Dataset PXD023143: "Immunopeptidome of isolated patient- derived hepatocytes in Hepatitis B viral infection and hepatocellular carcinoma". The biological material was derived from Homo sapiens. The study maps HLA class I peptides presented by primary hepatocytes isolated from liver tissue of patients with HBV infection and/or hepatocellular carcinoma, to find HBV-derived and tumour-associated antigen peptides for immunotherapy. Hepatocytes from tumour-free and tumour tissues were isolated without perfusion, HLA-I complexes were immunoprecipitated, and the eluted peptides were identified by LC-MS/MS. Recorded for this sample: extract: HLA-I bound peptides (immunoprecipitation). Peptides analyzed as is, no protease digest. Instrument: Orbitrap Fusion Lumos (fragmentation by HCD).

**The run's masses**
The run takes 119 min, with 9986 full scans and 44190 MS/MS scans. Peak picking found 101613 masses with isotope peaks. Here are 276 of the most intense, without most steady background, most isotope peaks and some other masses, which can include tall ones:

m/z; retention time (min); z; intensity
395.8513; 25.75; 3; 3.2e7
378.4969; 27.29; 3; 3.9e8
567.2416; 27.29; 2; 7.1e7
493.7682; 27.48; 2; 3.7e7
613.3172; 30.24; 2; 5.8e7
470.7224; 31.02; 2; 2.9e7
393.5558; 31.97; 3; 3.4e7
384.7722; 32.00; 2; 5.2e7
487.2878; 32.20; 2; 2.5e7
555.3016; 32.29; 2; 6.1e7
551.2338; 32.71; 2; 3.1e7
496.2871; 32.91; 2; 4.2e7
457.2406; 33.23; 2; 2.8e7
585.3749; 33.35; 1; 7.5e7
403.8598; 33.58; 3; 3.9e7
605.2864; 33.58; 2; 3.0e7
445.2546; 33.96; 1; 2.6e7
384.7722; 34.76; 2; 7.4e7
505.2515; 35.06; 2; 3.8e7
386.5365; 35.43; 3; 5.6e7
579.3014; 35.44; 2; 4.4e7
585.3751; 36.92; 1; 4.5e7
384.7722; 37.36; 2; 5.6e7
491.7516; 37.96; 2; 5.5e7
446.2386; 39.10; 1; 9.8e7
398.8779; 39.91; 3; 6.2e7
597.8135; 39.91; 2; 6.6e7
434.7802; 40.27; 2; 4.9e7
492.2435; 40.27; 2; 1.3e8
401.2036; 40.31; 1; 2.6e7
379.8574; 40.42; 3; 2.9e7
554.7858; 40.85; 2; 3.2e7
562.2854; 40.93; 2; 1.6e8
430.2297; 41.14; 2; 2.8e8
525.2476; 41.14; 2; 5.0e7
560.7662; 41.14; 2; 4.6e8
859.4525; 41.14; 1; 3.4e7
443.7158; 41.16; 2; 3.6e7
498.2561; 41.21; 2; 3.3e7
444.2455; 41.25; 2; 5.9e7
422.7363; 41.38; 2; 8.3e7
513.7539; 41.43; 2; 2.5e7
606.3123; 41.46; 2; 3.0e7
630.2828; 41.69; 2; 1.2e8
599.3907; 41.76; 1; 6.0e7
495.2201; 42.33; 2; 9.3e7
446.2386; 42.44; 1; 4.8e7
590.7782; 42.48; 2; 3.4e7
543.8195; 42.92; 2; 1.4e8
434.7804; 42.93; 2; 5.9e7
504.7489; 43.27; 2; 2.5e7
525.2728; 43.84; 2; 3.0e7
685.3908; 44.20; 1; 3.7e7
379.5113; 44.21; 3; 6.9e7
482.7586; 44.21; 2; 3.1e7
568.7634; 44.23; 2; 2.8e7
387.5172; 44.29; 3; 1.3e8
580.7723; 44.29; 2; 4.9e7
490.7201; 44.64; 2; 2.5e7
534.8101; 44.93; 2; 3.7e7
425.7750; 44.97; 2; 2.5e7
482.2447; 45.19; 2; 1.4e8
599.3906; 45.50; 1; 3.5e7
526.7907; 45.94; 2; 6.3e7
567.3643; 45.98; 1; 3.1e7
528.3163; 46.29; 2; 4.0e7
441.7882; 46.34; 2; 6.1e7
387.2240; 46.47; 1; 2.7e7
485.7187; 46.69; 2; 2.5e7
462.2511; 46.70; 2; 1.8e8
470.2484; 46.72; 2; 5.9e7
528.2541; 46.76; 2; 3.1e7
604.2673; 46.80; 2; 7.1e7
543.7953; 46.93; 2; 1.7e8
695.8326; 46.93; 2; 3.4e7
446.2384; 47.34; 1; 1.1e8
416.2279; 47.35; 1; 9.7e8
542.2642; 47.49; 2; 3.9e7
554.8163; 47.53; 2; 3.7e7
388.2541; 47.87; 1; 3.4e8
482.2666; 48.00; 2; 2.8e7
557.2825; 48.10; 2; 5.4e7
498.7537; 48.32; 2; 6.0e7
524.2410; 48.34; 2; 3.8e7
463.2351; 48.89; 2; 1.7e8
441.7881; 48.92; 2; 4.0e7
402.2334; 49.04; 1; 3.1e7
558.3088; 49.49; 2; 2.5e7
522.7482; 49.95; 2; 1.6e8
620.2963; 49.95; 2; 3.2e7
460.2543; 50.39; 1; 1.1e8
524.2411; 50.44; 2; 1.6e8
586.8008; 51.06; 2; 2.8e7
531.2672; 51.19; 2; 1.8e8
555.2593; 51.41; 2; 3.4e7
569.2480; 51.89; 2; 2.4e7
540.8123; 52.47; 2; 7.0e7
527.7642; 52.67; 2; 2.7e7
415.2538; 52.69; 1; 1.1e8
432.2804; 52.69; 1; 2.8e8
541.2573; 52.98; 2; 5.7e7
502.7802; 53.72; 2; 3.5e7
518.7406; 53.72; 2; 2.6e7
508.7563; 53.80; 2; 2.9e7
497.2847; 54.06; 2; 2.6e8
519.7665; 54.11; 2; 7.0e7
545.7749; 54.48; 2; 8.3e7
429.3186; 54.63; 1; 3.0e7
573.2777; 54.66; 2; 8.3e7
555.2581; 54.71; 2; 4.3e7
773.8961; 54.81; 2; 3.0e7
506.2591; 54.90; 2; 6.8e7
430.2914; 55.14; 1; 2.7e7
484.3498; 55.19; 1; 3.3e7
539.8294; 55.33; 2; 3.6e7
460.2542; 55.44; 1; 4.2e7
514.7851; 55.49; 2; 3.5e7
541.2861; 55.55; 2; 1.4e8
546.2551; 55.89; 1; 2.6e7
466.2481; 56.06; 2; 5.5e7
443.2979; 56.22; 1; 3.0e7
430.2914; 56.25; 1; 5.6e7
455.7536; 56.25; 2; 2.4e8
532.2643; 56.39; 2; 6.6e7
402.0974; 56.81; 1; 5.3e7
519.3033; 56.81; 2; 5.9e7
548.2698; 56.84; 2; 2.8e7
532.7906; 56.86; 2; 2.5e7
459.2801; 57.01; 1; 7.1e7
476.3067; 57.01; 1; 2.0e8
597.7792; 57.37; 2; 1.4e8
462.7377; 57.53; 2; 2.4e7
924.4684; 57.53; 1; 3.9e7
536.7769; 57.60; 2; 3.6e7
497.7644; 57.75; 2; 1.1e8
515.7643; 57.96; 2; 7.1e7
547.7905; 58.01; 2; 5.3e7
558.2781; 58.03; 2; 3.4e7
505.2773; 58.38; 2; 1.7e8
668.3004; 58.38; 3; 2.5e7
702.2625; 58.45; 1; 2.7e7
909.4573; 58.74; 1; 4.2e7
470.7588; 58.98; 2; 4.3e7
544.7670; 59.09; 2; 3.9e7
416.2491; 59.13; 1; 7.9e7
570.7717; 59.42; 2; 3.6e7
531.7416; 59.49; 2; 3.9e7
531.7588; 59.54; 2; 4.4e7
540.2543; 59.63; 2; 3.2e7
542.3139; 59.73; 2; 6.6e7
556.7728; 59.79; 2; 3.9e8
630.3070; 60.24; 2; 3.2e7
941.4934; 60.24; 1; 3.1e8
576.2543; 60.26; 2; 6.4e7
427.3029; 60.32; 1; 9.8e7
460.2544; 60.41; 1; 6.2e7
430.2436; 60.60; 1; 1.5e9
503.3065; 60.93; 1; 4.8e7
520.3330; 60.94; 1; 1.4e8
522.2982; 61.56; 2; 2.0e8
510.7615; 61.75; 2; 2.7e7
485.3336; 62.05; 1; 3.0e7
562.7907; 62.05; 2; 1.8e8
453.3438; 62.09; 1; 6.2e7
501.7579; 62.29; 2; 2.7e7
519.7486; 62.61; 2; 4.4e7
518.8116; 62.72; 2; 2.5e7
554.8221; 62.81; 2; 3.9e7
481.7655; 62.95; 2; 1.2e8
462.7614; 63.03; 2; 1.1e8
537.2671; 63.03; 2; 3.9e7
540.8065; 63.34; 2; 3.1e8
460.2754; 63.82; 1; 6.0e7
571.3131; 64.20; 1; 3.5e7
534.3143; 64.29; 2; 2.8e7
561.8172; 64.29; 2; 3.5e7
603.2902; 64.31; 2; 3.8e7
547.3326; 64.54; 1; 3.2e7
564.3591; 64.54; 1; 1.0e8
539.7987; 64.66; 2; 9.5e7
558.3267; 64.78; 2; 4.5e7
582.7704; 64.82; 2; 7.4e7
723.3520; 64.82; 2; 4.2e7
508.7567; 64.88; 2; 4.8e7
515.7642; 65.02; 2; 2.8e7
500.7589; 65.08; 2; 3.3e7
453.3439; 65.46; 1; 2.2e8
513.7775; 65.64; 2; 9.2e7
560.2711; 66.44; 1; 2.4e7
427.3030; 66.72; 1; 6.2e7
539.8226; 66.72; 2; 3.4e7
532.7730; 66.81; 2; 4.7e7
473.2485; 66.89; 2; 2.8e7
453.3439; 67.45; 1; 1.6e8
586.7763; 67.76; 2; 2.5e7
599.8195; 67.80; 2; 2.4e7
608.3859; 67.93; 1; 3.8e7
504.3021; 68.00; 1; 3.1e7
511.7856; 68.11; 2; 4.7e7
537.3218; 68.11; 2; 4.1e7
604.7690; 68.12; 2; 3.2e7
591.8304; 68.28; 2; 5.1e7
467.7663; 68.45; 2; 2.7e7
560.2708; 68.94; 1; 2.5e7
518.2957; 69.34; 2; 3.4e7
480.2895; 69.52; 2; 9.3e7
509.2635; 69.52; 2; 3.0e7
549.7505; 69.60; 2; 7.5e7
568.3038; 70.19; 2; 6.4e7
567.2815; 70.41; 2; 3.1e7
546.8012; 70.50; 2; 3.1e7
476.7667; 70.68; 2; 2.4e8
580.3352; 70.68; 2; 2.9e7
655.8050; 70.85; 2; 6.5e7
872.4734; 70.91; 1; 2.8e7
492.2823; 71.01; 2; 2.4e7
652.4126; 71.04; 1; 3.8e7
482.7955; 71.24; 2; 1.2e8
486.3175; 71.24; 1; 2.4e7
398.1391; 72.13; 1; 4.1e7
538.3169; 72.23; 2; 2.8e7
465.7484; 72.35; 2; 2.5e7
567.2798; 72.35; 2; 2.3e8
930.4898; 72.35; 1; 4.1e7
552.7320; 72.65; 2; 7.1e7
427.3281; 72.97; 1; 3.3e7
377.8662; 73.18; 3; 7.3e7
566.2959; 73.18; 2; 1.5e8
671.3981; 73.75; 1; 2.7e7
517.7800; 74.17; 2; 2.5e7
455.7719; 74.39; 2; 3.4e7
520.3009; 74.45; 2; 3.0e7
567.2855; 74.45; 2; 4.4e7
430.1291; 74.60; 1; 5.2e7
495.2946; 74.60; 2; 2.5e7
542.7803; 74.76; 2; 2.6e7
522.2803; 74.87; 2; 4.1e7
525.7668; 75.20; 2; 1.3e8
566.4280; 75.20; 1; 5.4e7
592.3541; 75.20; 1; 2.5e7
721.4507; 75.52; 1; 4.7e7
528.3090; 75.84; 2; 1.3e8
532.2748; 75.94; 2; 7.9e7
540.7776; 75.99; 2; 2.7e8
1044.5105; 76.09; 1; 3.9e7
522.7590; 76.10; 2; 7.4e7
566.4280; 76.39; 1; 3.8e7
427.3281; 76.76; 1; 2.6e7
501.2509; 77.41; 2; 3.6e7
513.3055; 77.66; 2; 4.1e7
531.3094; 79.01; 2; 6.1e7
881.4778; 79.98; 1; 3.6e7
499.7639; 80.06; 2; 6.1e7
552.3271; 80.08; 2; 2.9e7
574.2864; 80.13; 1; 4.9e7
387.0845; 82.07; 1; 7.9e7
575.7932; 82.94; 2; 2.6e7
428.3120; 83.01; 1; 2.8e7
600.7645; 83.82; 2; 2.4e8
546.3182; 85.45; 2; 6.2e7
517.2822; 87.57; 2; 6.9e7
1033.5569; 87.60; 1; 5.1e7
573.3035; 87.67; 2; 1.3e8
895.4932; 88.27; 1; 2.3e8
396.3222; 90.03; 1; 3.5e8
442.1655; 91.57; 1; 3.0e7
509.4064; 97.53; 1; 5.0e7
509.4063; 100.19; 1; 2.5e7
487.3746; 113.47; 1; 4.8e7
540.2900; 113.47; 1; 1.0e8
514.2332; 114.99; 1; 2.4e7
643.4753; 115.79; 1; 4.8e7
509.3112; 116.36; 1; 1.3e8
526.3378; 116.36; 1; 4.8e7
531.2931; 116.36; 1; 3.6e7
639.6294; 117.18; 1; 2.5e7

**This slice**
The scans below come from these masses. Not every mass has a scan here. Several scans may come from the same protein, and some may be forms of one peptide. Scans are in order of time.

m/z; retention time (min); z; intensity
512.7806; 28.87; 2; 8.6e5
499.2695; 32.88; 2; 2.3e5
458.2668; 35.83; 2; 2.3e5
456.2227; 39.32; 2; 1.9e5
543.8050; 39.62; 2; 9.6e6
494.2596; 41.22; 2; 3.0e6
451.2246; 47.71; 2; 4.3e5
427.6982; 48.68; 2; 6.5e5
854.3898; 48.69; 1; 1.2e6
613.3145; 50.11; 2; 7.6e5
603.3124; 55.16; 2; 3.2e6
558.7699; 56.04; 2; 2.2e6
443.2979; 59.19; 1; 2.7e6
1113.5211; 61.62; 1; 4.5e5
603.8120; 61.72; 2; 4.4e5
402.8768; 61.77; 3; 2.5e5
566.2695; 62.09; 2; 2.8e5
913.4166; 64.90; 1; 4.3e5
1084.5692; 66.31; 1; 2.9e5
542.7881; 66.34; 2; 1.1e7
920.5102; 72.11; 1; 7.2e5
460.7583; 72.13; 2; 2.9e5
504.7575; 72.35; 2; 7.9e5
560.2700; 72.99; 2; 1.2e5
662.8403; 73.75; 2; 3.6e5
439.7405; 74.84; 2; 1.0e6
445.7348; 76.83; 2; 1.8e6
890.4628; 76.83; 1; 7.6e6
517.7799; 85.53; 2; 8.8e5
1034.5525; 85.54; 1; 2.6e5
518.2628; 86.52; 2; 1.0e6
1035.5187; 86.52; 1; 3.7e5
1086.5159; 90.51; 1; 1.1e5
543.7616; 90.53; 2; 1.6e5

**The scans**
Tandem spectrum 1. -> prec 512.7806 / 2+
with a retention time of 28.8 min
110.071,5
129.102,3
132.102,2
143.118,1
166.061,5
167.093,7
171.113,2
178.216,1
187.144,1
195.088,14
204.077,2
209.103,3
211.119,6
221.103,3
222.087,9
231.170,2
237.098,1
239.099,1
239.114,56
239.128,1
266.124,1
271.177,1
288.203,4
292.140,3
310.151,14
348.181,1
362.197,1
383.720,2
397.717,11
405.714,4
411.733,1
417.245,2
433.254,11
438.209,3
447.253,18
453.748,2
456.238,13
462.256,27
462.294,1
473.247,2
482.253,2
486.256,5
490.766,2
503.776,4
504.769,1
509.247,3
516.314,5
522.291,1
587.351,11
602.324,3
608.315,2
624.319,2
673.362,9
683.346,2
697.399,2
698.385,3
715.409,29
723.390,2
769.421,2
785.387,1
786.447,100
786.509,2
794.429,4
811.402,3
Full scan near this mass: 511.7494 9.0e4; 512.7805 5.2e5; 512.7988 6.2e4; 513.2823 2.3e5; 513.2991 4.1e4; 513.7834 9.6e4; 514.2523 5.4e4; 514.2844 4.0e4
Match: THAQAVERI
Posterior probability: 99%
Could also be: -
Peak identities:
786.447  y7
239.114  b2
715.409  y6
462.256  y8++
310.151  b3
587.351  y5
211.119  a2
110.071  Imm-H
516.314  y4
503.776  parent-H2O++
288.203  y2
292.140  b3-H2O
221.103  b2-H2O
698.385  y6-NH3
438.209  b4
509.247  b5
209.103  int HA
769.421  y7-NH3
417.245  y3
608.315  b6
697.399  y6-H2O
132.102  y1
171.113  int AV
271.177  y2-NH3
143.118  int AV-CO

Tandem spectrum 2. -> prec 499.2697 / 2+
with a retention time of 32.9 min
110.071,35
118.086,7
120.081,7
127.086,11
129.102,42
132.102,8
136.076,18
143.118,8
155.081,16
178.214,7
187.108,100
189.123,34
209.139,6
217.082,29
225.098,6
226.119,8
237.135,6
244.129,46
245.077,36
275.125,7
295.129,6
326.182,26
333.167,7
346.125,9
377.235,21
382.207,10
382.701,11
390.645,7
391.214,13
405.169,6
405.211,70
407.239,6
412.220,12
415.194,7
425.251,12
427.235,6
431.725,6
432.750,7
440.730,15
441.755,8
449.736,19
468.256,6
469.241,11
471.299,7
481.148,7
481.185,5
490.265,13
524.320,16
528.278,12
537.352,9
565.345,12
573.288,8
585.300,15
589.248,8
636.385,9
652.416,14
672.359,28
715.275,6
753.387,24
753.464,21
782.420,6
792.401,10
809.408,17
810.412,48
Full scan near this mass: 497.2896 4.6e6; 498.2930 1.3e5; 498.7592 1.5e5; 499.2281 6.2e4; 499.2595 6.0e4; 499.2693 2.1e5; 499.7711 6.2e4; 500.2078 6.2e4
Match: DETKVVHAV
Posterior probability: 99%
Could also be: -
Peak identities:
405.211  b7++
245.077  b2
110.071  Imm-H
189.123  y2
217.082  a2
672.359  b6
326.182  y3
377.235  y7++
753.464  y7
809.408  b7
524.320  y5
440.730  b8++
652.416  y6
490.265  parent-H2O++
425.251  y4
346.125  b3
573.288  b5
441.755  y8++
432.750  y8-H2O++
118.086  y1
237.135  int VH
407.239  y4-H2O
431.725  b8-H2O++
209.139  int VH-CO

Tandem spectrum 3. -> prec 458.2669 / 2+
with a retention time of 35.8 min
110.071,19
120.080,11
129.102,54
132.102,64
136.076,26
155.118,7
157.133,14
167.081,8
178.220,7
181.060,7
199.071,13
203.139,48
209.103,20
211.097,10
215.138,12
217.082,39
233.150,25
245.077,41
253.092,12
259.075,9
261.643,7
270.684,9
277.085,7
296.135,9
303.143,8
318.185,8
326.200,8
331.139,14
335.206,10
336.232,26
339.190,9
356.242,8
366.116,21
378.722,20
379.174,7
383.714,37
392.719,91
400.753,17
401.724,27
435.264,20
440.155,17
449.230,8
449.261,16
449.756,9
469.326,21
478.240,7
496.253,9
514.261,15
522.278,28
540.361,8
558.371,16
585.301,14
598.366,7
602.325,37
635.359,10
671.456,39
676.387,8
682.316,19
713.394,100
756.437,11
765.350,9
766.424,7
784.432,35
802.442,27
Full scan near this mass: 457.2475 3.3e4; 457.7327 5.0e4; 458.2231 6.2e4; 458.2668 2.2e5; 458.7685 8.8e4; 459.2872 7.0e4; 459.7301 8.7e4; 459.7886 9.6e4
Match: DELRAKAL
Posterior probability: 95%
Could also be: -
Peak identities:
713.394  b6
392.719  b7++
132.102  y1
203.139  y2
245.077  b2
671.456  y6
217.082  a2
383.714  b7-H2O++
784.432  b7
336.232  y6++
469.326  int LRAK
400.753  y7++
449.261  parent-H2O++
558.371  y5
514.261  b4
585.301  b5
756.437  a7
449.756  parent-NH3++
496.253  b4-H2O
356.242  int RAK
766.424  b7-H2O

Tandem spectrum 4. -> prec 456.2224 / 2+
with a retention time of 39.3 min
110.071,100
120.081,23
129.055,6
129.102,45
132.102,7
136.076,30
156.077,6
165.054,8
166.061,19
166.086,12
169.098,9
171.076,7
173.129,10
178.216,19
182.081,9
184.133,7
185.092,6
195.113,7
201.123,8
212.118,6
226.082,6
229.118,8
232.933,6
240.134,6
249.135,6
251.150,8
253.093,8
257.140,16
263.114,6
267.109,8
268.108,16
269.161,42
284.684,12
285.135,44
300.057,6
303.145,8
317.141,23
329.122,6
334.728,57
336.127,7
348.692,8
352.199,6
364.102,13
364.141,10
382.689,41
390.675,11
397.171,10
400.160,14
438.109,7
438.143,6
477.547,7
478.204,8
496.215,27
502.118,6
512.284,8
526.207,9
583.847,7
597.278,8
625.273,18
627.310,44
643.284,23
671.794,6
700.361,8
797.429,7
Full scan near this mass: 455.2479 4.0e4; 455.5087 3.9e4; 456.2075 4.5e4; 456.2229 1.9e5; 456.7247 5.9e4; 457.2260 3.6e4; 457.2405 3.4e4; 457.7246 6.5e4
Match: FHDGSVHI
Posterior probability: 99%
Could also be: -
Peak identities:
110.071  Imm-H
285.135  b2
627.310  y6
269.161  y2
382.689  y7++
120.081  Imm-F
643.284  b6
625.273  b6-H2O
257.140  a2
400.160  b3
390.675  b7++
526.207  b5-H2O
253.093  int HD
251.150  y2-H2O
512.284  y5
132.102  y1

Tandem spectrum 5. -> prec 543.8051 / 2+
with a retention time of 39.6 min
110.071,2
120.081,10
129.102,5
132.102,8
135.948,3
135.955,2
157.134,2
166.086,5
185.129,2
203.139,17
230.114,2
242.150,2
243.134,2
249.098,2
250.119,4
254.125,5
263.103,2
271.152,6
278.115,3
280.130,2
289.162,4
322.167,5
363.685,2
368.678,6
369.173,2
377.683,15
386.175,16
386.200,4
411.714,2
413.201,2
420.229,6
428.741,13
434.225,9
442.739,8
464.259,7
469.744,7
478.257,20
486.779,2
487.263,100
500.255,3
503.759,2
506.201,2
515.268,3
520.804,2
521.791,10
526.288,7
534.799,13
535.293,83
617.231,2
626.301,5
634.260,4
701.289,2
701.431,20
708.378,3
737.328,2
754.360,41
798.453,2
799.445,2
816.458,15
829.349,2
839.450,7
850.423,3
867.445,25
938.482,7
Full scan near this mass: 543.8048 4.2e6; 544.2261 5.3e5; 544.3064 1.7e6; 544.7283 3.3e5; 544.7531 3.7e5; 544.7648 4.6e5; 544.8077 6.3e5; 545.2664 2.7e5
Match: NRDRTQIAL
Posterior probability: 95%
Could also be: -
Peak identities:
535.293  parent-NH3++
754.360  b6-NH3
867.445  b7-NH3
701.431  y6
478.257  b8++
203.139  y2
386.175  b3
377.683  b6-NH3++
816.458  y7
534.799  parent-H2O++
434.225  b7-NH3++
132.102  y1
442.739  b7++
469.744  b8-NH3++
938.482  b8-NH3
271.152  b2
322.167  b5++
626.301  b5-NH3
254.125  b2-NH3
386.200  b6++
798.453  y7-H2O
185.129  y2-H2O
230.114  int TQ
486.779  y8++
242.150  int QI

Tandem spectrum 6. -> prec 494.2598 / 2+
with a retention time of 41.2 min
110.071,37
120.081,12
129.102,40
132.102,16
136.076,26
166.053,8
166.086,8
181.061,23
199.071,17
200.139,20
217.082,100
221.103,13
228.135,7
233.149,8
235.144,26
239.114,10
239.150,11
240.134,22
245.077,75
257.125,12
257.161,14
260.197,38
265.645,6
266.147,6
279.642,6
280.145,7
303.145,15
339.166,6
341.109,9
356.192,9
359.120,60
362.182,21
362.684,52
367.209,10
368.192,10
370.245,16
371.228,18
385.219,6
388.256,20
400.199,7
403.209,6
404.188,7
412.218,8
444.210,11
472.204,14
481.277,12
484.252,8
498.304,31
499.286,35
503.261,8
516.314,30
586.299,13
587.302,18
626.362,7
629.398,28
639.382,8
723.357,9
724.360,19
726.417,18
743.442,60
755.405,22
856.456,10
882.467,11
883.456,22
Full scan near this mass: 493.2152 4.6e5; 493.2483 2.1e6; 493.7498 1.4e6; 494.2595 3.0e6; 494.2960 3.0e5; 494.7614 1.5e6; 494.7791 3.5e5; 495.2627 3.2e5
Match: DENIQQKL
Posterior probability: 99%
Could also be: -
Peak identities:
217.082  a2
245.077  b2
743.442  y6
359.120  b3
260.197  y2
499.286  y4-NH3
498.304  y4-H2O
516.314  y4
629.398  y5
200.139  int NI-CO
388.256  y3
726.417  y6-NH3
371.228  y3-NH3
132.102  y1
370.245  y3-H2O
472.204  b4
257.161  int QK
257.125  int QQ
444.210  a4
341.109  b3-H2O
356.192  int NIQ
484.252  int NIQQ
228.135  int NI
385.219  int QQK

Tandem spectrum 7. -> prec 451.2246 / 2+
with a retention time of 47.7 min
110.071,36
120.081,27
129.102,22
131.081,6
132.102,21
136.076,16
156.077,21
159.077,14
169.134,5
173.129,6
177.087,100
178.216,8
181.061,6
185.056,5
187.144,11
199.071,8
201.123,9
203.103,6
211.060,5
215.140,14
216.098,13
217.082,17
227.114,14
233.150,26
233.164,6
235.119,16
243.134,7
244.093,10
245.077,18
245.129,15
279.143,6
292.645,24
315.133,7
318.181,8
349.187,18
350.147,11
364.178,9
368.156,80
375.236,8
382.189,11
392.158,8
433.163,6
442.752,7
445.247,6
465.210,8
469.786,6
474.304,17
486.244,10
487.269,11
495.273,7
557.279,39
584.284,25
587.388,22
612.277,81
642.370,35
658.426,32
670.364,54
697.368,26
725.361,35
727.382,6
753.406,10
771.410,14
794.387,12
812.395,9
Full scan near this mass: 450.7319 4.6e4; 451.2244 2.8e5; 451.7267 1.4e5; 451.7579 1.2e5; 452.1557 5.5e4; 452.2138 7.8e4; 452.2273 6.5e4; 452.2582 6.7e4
Match: TEHPFISA
Posterior probability: 90%
Could also be: -
Peak identities:
177.087  y2
612.277  b5
368.156  b3
110.071  Imm-H
725.361  b6
120.081  Imm-F
697.368  a6
584.284  a5
159.077  y2-H2O
794.387  b7-H2O
382.189  int HPF
350.147  b3-H2O
812.395  b7
465.210  b4
495.273  int HPFI
203.103  a2
445.247  int PFIS
Looks chimeric with: DEALVRTV (2+), giving b2 245.077, y3 375.236, y4 474.304, y5 587.388, y6 658.426

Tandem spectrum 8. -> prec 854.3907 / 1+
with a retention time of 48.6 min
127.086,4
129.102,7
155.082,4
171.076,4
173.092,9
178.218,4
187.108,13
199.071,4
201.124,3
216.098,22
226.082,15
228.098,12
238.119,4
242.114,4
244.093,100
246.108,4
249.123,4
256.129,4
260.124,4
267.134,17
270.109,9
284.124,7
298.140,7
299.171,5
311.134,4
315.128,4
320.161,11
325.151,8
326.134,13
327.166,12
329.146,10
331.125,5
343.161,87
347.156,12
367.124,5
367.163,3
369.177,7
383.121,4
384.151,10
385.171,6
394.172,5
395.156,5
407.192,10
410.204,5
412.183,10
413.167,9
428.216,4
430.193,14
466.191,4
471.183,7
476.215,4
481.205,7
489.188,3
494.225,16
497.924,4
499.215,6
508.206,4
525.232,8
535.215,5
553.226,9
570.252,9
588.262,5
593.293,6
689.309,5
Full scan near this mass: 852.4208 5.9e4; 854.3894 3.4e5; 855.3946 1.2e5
Match: NEVSSATF
Posterior probability: 99%
Could also be: -
Peak identities:
244.093  b2
343.161  b3
216.098  a2
267.134  y2
494.225  y5-H2O
430.193  b4
187.108  int VS
347.156  int SSAT
228.098  int SSA-H2O
320.161  y3-H2O
412.183  b4-H2O
407.192  y4-H2O
413.167  b4-NH3
570.252  b6-H2O
173.092  int AT
593.293  y6-H2O
499.215  b5-H2O
588.262  b6
689.309  b7
155.082  int AT-H2O
246.108  int SSA
249.123  y2-H2O
260.124  int SAT
242.114  int SAT-H2O

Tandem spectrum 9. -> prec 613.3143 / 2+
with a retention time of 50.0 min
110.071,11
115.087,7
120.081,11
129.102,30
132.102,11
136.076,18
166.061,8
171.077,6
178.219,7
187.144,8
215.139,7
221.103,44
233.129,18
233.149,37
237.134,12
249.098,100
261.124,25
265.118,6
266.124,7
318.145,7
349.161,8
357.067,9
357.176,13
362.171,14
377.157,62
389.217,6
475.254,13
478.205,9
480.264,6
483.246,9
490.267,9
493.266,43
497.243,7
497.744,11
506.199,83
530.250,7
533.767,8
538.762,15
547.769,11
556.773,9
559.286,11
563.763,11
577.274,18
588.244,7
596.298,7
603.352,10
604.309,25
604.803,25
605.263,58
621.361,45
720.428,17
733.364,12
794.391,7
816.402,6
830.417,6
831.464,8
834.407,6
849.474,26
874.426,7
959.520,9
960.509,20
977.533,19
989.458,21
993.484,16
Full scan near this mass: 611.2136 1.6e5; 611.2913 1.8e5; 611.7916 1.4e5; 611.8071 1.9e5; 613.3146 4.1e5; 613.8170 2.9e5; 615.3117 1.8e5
Match: [Gln->pyro-Glu]-QHQEVKPYTL
Posterior probability: 99%
Could also be: -
Peak identities:
249.098  b2
506.199  b4
377.157  b3
605.263  b5
621.361  y5
221.103  a2
493.266  y4
233.149  y2
849.474  y7
261.124  int PY
604.309  parent-H2O++
604.803  parent-NH3++
960.509  y8-NH3
977.533  y8
577.274  a5
136.076  Imm-Y
233.129  int PY-CO
720.428  y6
993.484  b8
538.762  b9-H2O++
362.171  int PYT
475.254  y4-H2O
357.176  int QEV
733.364  b6
132.102  y1
547.769  b9++
110.071  Imm-H
603.352  y5-H2O
959.520  y8-H2O
490.267  int KPYT
478.205  a4
349.161  a3
831.464  y7-H2O
266.124  int HQ
497.243  b8++
588.244  b5-NH3
215.139  y2-H2O
265.118  int YT
830.417  b7
480.264  y8-H2O++
389.217  int KPY

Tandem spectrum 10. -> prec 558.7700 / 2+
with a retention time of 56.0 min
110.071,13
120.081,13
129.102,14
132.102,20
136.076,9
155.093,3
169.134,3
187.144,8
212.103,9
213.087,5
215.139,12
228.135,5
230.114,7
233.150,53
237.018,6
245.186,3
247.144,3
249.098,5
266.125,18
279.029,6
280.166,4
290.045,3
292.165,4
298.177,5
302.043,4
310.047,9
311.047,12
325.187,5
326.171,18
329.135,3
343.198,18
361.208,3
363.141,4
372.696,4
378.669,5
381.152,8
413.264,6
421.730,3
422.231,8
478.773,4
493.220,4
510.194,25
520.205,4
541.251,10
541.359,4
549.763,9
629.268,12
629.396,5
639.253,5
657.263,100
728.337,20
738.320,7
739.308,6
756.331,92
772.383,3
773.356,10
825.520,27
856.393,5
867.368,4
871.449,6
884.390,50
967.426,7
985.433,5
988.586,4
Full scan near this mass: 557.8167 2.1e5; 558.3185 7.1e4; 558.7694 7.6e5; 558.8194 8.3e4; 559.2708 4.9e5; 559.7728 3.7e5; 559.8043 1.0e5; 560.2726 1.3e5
Match: HQDEFVQTL
Posterior probability: 99%
Could also be: -
Peak identities:
657.263  b5
756.331  b6
233.150  y2
884.390  b7
510.194  b4
132.102  y1
728.337  a6
266.125  b2
343.198  y3-H2O
110.071  Imm-H
120.081  Imm-F
629.268  a5
215.139  y2-H2O
549.763  parent-H2O++
212.103  int QT-H2O
381.152  b3
738.320  b6-H2O
967.426  b8-H2O
230.114  int QT
739.308  b6-NH3
378.669  b6++
639.253  b5-H2O
228.135  int VQ
249.098  b2-NH3
985.433  b8
856.393  a7
867.368  b7-NH3
493.220  b8++
520.205  int QDEF
363.141  b3-H2O
329.135  b5++
361.208  y3
247.144  int FV

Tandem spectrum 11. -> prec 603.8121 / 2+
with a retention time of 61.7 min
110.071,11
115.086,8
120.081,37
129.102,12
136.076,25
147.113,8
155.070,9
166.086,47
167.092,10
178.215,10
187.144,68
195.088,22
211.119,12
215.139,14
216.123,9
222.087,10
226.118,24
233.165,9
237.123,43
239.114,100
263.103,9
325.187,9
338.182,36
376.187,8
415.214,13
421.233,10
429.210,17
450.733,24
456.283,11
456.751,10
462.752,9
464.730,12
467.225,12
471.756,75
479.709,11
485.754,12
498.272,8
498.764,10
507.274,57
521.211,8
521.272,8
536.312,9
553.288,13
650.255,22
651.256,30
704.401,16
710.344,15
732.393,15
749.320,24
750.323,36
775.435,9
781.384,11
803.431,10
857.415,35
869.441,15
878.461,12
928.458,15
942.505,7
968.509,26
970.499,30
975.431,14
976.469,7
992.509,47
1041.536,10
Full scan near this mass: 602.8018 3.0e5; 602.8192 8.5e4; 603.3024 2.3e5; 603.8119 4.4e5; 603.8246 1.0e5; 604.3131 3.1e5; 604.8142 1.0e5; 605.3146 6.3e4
Match: THVEKDFIAF
Posterior probability: 99%
Could also be: -
Peak identities:
239.114  b2
166.086  y1
237.123  y2
120.081  Imm-F
338.182  b3
857.415  b7
970.499  b8
968.509  y8
429.210  b7++
869.441  y7
710.344  b6
553.288  y9++
467.225  b4
485.754  b8++
211.119  a2
110.071  Imm-H
1041.536  b9
521.272  b9++
376.187  int DFI
942.505  a8

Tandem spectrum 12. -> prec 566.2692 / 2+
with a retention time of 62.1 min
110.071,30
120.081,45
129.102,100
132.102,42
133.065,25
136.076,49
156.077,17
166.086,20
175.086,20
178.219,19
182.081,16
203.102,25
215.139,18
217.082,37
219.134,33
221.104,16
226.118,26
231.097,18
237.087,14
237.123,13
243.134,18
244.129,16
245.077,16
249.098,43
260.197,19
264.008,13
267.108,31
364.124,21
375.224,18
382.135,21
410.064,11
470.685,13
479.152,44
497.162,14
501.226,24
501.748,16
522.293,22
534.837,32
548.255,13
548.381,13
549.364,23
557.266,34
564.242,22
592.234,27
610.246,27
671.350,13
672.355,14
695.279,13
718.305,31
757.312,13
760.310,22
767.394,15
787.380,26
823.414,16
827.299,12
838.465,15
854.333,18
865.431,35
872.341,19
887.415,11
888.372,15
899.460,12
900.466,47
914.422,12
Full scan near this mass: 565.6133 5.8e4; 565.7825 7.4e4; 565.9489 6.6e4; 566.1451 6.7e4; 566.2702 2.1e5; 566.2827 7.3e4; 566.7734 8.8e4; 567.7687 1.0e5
Match: EHDDIFDKL
Posterior probability: 99%
Could also be: -
Peak identities:
120.081  Imm-F
479.152  b4-H2O
249.098  b2-H2O
132.102  y1
865.431  y7
557.266  parent-H2O++
267.108  b2
110.071  Imm-H
610.246  b5
592.234  b5-H2O
522.293  y4
364.124  b3-H2O
382.135  b3
260.197  y2
872.341  b7
375.224  y3
854.333  b7-H2O
501.748  y8++
497.162  b4
757.312  b6

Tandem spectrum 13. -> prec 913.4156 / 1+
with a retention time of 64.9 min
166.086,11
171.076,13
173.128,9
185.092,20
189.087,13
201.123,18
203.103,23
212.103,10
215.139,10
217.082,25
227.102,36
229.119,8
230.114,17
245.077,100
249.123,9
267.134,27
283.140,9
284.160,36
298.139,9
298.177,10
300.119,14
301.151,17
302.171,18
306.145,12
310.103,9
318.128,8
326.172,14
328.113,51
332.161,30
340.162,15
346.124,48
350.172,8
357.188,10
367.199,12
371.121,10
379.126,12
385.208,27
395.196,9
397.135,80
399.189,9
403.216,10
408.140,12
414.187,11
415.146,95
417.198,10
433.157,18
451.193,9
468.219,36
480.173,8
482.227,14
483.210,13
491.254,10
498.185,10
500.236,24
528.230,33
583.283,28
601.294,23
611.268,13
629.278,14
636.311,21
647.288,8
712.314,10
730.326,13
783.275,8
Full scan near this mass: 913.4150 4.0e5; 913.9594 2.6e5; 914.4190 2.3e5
Match: DETSLTTF
Posterior probability: 99%
Could also be: -
Peak identities:
245.077  b2
415.146  b4-H2O
346.124  b3
284.160  int TSL-H2O
528.230  b5-H2O
267.134  y2
217.082  a2
302.171  int TSL
433.157  b4
629.278  b6-H2O
730.326  b7-H2O
166.086  y1
403.216  int TSLT
249.123  y2-H2O
318.128  a3
350.172  y3-H2O
647.288  b6

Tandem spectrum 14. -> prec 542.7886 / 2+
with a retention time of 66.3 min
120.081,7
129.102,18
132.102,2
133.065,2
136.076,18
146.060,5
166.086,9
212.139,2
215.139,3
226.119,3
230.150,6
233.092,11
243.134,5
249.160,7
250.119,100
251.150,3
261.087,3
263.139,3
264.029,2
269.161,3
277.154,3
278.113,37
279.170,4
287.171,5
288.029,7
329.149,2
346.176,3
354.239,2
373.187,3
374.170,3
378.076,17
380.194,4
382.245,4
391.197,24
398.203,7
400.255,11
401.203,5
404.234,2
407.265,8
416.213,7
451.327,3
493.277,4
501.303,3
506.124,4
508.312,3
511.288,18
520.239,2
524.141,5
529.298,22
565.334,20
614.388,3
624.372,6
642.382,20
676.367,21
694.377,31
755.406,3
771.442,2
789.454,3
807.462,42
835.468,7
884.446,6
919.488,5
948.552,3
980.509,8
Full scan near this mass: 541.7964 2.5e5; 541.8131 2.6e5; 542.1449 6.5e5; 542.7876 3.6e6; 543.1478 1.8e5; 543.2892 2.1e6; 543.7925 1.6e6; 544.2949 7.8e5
Match: NYIEGTKLF
Posterior probability: 99%
Could also be: -
Peak identities:
250.119  a2
807.462  y7
278.113  b2
694.377  y6
391.197  b3
676.367  y6-H2O
565.334  y5
136.076  Imm-Y
400.255  int GTKL
166.086  y1
407.265  y3
416.213  int EGTK
120.081  Imm-F
249.160  int YI-CO
230.150  int TK
243.134  int IE
287.171  int GTK
401.203  int IEGT
919.488  b8
279.170  y2
269.161  int GTK-H2O
374.170  b3-NH3
261.087  b2-NH3
373.187  b3-H2O
508.312  y4
789.454  y7-H2O
215.139  int IE-CO
277.154  int YI
212.139  int TK-H2O
404.234  y7++
520.239  b4

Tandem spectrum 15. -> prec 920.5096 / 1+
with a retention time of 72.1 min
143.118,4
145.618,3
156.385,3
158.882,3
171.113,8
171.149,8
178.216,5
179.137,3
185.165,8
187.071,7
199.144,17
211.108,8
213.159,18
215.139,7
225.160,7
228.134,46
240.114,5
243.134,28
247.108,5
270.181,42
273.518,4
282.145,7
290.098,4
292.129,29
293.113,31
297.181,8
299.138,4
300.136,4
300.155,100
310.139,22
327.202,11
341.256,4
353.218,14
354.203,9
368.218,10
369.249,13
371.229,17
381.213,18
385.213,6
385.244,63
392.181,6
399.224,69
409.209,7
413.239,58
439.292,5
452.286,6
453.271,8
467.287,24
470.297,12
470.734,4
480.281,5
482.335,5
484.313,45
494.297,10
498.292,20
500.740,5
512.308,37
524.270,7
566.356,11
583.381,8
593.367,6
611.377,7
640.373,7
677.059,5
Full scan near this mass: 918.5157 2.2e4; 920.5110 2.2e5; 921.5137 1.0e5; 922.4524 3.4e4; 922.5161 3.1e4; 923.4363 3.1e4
Match: LEGLVVQY
Posterior probability: 99%
Could also be: -
Peak identities:
300.155  b3
399.224  int EGLV
385.244  a4
413.239  b4
484.313  a5
270.181  int GLV
512.308  b5
292.129  y2-H2O
243.134  b2
310.139  y2
369.249  int GLVV
327.202  int VVQ
494.297  b5-H2O
583.381  a6
215.139  a2
409.209  y3
611.377  b6
593.367  b6-H2O

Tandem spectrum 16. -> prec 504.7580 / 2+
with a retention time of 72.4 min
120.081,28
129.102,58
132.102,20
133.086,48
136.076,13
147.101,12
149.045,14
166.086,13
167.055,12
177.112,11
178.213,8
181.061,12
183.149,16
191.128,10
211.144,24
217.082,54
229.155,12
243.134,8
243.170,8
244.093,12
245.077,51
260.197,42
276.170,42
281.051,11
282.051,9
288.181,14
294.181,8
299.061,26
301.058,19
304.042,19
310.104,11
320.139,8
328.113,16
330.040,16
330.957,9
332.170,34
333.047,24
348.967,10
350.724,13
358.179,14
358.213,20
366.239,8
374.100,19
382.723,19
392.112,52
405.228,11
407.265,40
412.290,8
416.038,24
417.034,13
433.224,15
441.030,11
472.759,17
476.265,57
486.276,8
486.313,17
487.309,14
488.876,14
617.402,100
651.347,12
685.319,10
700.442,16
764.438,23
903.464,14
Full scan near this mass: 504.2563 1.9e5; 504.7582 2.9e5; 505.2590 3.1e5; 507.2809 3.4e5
Match: DEM[Oxidation]PIFKL
Posterior probability: 99%
Could also be: -
Peak identities:
617.402  y5
217.082  a2
392.112  b3
245.077  b2
260.197  y2
407.265  y3
120.081  Imm-F
764.438  y6
132.102  y1
358.213  int PIF
374.100  b3-H2O
382.723  y6++
472.759  parent-CH4SO++
700.442  y6-CH4SO
328.113  b3-CH4SO
358.179  int M[Oxidation]PI
350.724  y6-CH4SO++
685.319  b6-CH4SO
243.170  y2-NH3

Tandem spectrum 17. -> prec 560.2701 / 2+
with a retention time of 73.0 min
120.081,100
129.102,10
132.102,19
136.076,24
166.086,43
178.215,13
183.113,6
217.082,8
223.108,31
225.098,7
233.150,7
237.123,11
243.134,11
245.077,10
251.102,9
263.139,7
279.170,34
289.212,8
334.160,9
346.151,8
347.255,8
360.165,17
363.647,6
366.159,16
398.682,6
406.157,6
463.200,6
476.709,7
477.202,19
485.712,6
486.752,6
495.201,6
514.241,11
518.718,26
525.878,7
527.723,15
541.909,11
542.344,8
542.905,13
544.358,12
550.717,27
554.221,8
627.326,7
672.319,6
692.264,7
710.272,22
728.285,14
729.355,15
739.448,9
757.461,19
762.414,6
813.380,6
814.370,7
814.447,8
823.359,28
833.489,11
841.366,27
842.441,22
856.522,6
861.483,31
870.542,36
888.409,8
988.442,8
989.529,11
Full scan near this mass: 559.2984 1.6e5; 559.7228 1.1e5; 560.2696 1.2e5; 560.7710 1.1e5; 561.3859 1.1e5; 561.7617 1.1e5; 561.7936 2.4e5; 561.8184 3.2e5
Match: SHDDVSSIFL
Posterior probability: 99%
Could also be: -
Peak identities:
120.081  Imm-F
279.170  y2
823.359  b8-H2O
841.366  b8
710.272  b7-H2O
132.102  y1
728.285  b7
988.442  b9
554.221  b5
225.098  b2
813.380  a8
485.712  b9-H2O++

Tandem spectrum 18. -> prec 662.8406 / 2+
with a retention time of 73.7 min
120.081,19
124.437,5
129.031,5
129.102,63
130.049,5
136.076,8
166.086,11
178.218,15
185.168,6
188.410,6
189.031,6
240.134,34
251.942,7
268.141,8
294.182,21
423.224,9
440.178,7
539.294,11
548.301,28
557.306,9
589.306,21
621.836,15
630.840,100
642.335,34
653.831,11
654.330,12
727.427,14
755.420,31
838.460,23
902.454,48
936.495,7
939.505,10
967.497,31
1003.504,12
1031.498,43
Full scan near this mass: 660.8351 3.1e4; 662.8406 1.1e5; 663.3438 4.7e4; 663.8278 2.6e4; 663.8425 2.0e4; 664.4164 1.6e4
Match: [Gln->pyro-Glu]-QRFLNLM[Oxidation]EKF
Posterior probability: 98%
Could also be: -
Peak identities:
630.840  parent-CH4SO++
902.454  b7
1031.498  b8
642.335  b5
755.420  b6
967.497  b8-CH4SO
838.460  b7-CH4SO
294.182  y2
120.081  Imm-F
727.427  a6
654.330  parent-NH3++
1003.504  a8
653.831  parent-H2O++
166.086  y1
423.224  y3
268.141  b2

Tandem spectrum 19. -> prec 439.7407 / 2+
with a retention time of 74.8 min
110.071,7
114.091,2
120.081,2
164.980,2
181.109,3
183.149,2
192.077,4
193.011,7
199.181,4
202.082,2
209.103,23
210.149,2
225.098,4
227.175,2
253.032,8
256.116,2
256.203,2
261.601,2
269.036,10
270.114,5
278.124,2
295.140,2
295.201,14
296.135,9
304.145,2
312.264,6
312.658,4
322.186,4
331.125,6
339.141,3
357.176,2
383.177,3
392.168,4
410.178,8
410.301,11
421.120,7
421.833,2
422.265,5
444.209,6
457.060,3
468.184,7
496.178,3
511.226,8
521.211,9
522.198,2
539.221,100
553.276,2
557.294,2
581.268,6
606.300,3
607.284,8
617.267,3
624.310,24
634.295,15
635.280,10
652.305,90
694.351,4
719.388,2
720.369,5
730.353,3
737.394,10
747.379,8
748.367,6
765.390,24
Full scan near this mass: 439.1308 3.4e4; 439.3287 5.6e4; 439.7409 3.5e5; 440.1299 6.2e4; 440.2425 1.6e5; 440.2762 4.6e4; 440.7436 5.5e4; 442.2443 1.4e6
Match: LIADGSRF
Posterior probability: 80%
Could also be: ILSQDRF 10%
Peak identities for the first candidate:
652.305  y6
765.390  y7
634.295  y6-H2O
635.280  y6-NH3
747.379  y7-H2O
331.125  int ADGS
581.268  y5
748.367  y7-NH3
322.186  y2
199.181  a2
227.175  b2
357.176  int IADG
557.294  b6
120.081  Imm-F

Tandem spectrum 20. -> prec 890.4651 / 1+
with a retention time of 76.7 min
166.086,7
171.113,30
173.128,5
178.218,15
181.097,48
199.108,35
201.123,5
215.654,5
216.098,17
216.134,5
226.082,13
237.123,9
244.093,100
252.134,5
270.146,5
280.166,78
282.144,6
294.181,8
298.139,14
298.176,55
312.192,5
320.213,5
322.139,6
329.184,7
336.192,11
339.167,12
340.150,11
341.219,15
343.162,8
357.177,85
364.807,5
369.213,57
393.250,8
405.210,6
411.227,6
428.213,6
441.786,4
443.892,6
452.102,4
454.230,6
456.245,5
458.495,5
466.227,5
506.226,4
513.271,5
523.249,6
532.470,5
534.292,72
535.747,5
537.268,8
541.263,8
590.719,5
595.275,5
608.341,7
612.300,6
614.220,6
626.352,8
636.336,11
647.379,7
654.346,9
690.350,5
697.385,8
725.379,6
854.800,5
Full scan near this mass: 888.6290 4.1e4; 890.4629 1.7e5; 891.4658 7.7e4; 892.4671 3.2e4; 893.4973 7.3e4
Match: NELPTVAF
Posterior probability: 99%
Could also be: -
Peak identities:
244.093  b2
357.177  b3
280.166  int PTV-H2O
534.292  y5
369.213  int PTVA
298.176  int PTV
216.098  a2
336.192  y3
636.336  b6-H2O
237.123  y2
654.346  b6
697.385  a7
626.352  a6
294.181  int LPT-H2O
537.268  b5-H2O
166.086  y1
329.184  a3
647.379  y6
725.379  b7
454.230  b4
312.192  int LPT

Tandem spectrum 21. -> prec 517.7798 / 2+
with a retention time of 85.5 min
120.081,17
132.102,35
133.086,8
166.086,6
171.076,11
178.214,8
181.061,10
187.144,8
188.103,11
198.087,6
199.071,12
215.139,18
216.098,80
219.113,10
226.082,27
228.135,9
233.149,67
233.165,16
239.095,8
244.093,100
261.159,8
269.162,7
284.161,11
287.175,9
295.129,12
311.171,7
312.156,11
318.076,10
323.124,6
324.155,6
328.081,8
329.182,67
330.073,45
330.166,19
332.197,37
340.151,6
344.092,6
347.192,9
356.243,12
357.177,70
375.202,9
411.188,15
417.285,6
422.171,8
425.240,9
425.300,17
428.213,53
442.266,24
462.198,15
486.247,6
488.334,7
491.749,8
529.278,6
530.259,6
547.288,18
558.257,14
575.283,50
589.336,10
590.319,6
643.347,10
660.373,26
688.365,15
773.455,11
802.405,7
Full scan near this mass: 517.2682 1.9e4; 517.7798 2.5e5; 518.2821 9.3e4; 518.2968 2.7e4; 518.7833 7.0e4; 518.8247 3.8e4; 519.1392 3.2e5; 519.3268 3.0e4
Match: NEIAFINTL
Posterior probability: 99%
Could also be: -
Peak identities:
244.093  b2
216.098  a2
357.177  b3
233.149  y2
329.182  a3
428.213  b4
575.283  b5
332.197  int IAF
132.102  y1
226.082  b2-H2O
660.373  y6-H2O
442.266  y4-H2O
330.166  y3-NH3
547.288  a5
215.139  y2-H2O
120.081  Imm-F
233.165  int FI-CO
411.188  b4-NH3
688.365  b6
558.257  b5-NH3
773.455  y7-H2O
219.113  int AF
589.336  y5-H2O
375.202  int FIN
347.192  y3
228.135  int IN
261.159  int FI
802.405  b7
590.319  y5-NH3
340.151  b3-NH3

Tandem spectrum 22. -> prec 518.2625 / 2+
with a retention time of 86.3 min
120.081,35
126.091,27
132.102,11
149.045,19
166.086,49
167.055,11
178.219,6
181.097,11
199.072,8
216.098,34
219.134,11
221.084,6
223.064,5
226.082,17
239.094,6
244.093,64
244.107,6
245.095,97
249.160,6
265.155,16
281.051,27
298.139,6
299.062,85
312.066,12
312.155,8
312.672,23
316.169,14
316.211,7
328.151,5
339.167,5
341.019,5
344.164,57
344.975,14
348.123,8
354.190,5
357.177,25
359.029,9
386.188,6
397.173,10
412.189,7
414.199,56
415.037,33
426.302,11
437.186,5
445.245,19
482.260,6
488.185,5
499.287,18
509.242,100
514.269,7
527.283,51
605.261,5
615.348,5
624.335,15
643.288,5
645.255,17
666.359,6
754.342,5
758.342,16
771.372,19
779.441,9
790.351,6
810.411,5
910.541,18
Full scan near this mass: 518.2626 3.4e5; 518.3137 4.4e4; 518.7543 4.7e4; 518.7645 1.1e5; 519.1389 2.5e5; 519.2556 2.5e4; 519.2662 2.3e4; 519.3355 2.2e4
Match: NEIGIPM[Oxidation]VF
Posterior probability: 99%
Could also be: -
Peak identities:
509.242  y4
245.095  int PM[Oxidation]
244.093  b2
344.164  int PM[Oxidation]V
414.199  b4
527.283  b5
166.086  y1
120.081  Imm-F
216.098  a2
357.177  b3
771.372  b7
445.245  y4-CH4SO
499.287  a5
226.082  b2-H2O
265.155  y2
624.335  b6
397.173  b4-NH3
412.189  y3
754.342  b7-NH3
615.348  y6-CH4SO
339.167  b3-H2O

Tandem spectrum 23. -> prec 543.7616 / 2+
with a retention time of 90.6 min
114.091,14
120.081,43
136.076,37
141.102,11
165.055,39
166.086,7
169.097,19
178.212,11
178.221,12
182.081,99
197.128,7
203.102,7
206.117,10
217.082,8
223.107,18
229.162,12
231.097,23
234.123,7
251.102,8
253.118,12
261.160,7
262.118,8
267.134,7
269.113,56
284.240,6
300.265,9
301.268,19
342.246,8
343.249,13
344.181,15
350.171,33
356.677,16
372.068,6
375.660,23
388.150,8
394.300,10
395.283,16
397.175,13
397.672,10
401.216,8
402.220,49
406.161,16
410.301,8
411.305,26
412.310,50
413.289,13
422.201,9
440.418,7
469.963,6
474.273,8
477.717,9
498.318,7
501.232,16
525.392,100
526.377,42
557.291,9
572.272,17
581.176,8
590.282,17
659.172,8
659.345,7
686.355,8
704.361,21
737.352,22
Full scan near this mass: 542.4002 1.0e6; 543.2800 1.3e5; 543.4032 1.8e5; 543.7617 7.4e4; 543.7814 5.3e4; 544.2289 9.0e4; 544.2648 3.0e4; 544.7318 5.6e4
Match: EEFLAFPAY
Posterior probability: 99%
Could also be: -
Peak identities:
182.081  y1
120.081  Imm-F
136.076  Imm-Y
350.171  y3
231.097  a2
737.352  b6
572.272  b5-H2O
590.282  b5
406.161  b3
501.232  b4-H2O
253.118  y2
388.150  b3-H2O

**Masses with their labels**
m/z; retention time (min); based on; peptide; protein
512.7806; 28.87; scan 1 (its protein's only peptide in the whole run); THAQAVERI; MAGIX (rests on one peptide)
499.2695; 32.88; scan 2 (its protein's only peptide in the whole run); DETKVVHAV; PALM (rests on one peptide)
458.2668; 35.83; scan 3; DELRAKAL; NFE2L2
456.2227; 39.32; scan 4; FHDGSVHI; MED16
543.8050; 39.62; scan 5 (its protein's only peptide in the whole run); NRDRTQIAL; ARPC1A (rests on one peptide)
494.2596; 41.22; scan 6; DENIQQKL; SECISBP2L
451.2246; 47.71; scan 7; TEHPFISA; UBR3
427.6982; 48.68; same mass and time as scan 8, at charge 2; NEVSSATF; NFE2L2
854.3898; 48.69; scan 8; NEVSSATF; NFE2L2
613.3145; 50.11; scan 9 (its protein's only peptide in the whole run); [Gln->pyro-Glu]-QHQEVKPYTL; MTHFS (rests on one peptide)
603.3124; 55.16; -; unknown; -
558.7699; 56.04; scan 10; HQDEFVQTL; CNDP1
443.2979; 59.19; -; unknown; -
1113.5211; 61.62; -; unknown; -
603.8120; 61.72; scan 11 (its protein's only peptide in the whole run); THVEKDFIAF; CASP4 (rests on one peptide)
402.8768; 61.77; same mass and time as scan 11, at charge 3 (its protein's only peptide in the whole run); THVEKDFIAF; CASP4 (rests on one peptide)
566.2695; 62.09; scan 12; EHDDIFDKL; OPA1
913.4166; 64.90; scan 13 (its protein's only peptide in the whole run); DETSLTTF; HCFC2 (rests on one peptide)
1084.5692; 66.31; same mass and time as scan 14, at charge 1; NYIEGTKLF; CNDP1
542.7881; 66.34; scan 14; NYIEGTKLF; CNDP1
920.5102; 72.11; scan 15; LEGLVVQY; POLR1A
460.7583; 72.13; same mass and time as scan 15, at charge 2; LEGLVVQY; POLR1A
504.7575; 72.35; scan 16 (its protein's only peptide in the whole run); DEM[Oxidation]PIFKL; DZIP3 (rests on one peptide)
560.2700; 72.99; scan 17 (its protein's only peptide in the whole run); SHDDVSSIFL; RASGRF2 (rests on one peptide)
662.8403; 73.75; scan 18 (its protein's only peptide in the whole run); [Gln->pyro-Glu]-QRFLNLM[Oxidation]EKF; CYP2C18 (rests on one peptide)
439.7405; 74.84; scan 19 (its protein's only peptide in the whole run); LIADGSRF (uncertain); ASTN1, if the peptide is right (rests on one peptide)
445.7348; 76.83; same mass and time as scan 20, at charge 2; NELPTVAF; GNL3L
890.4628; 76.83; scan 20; NELPTVAF; GNL3L
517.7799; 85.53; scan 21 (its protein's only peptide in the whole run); NEIAFINTL; SCAPER (rests on one peptide)
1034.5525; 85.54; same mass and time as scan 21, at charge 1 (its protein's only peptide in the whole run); NEIAFINTL; SCAPER (rests on one peptide)
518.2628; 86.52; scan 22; NEIGIPM[Oxidation]VF; POLR1A
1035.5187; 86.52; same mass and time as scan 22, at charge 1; NEIGIPM[Oxidation]VF; POLR1A
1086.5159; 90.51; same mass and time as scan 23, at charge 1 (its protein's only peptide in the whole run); EEFLAFPAY; MYO1E (rests on one peptide)
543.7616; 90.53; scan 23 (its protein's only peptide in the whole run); EEFLAFPAY; MYO1E (rests on one peptide)

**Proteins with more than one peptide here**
- Scans 3 and 8: 2 peptides of Nuclear factor erythroid 2-related factor 2 (NFE2L2, Q16236). These scans cover residues 133-140 and 457-464 of its 605 residues.
- Scans 10 and 14: 2 peptides of Beta-Ala-His dipeptidase (CNDP1, Q96KN2). These scans cover residues 45-53 and 488-496 of its 507 residues.
- Scans 15 and 22: 2 peptides of DNA-directed RNA polymerase I subunit RPA1 (POLR1A, O95602). These scans cover residues 454-462 and 996-1003 of its 1720 residues.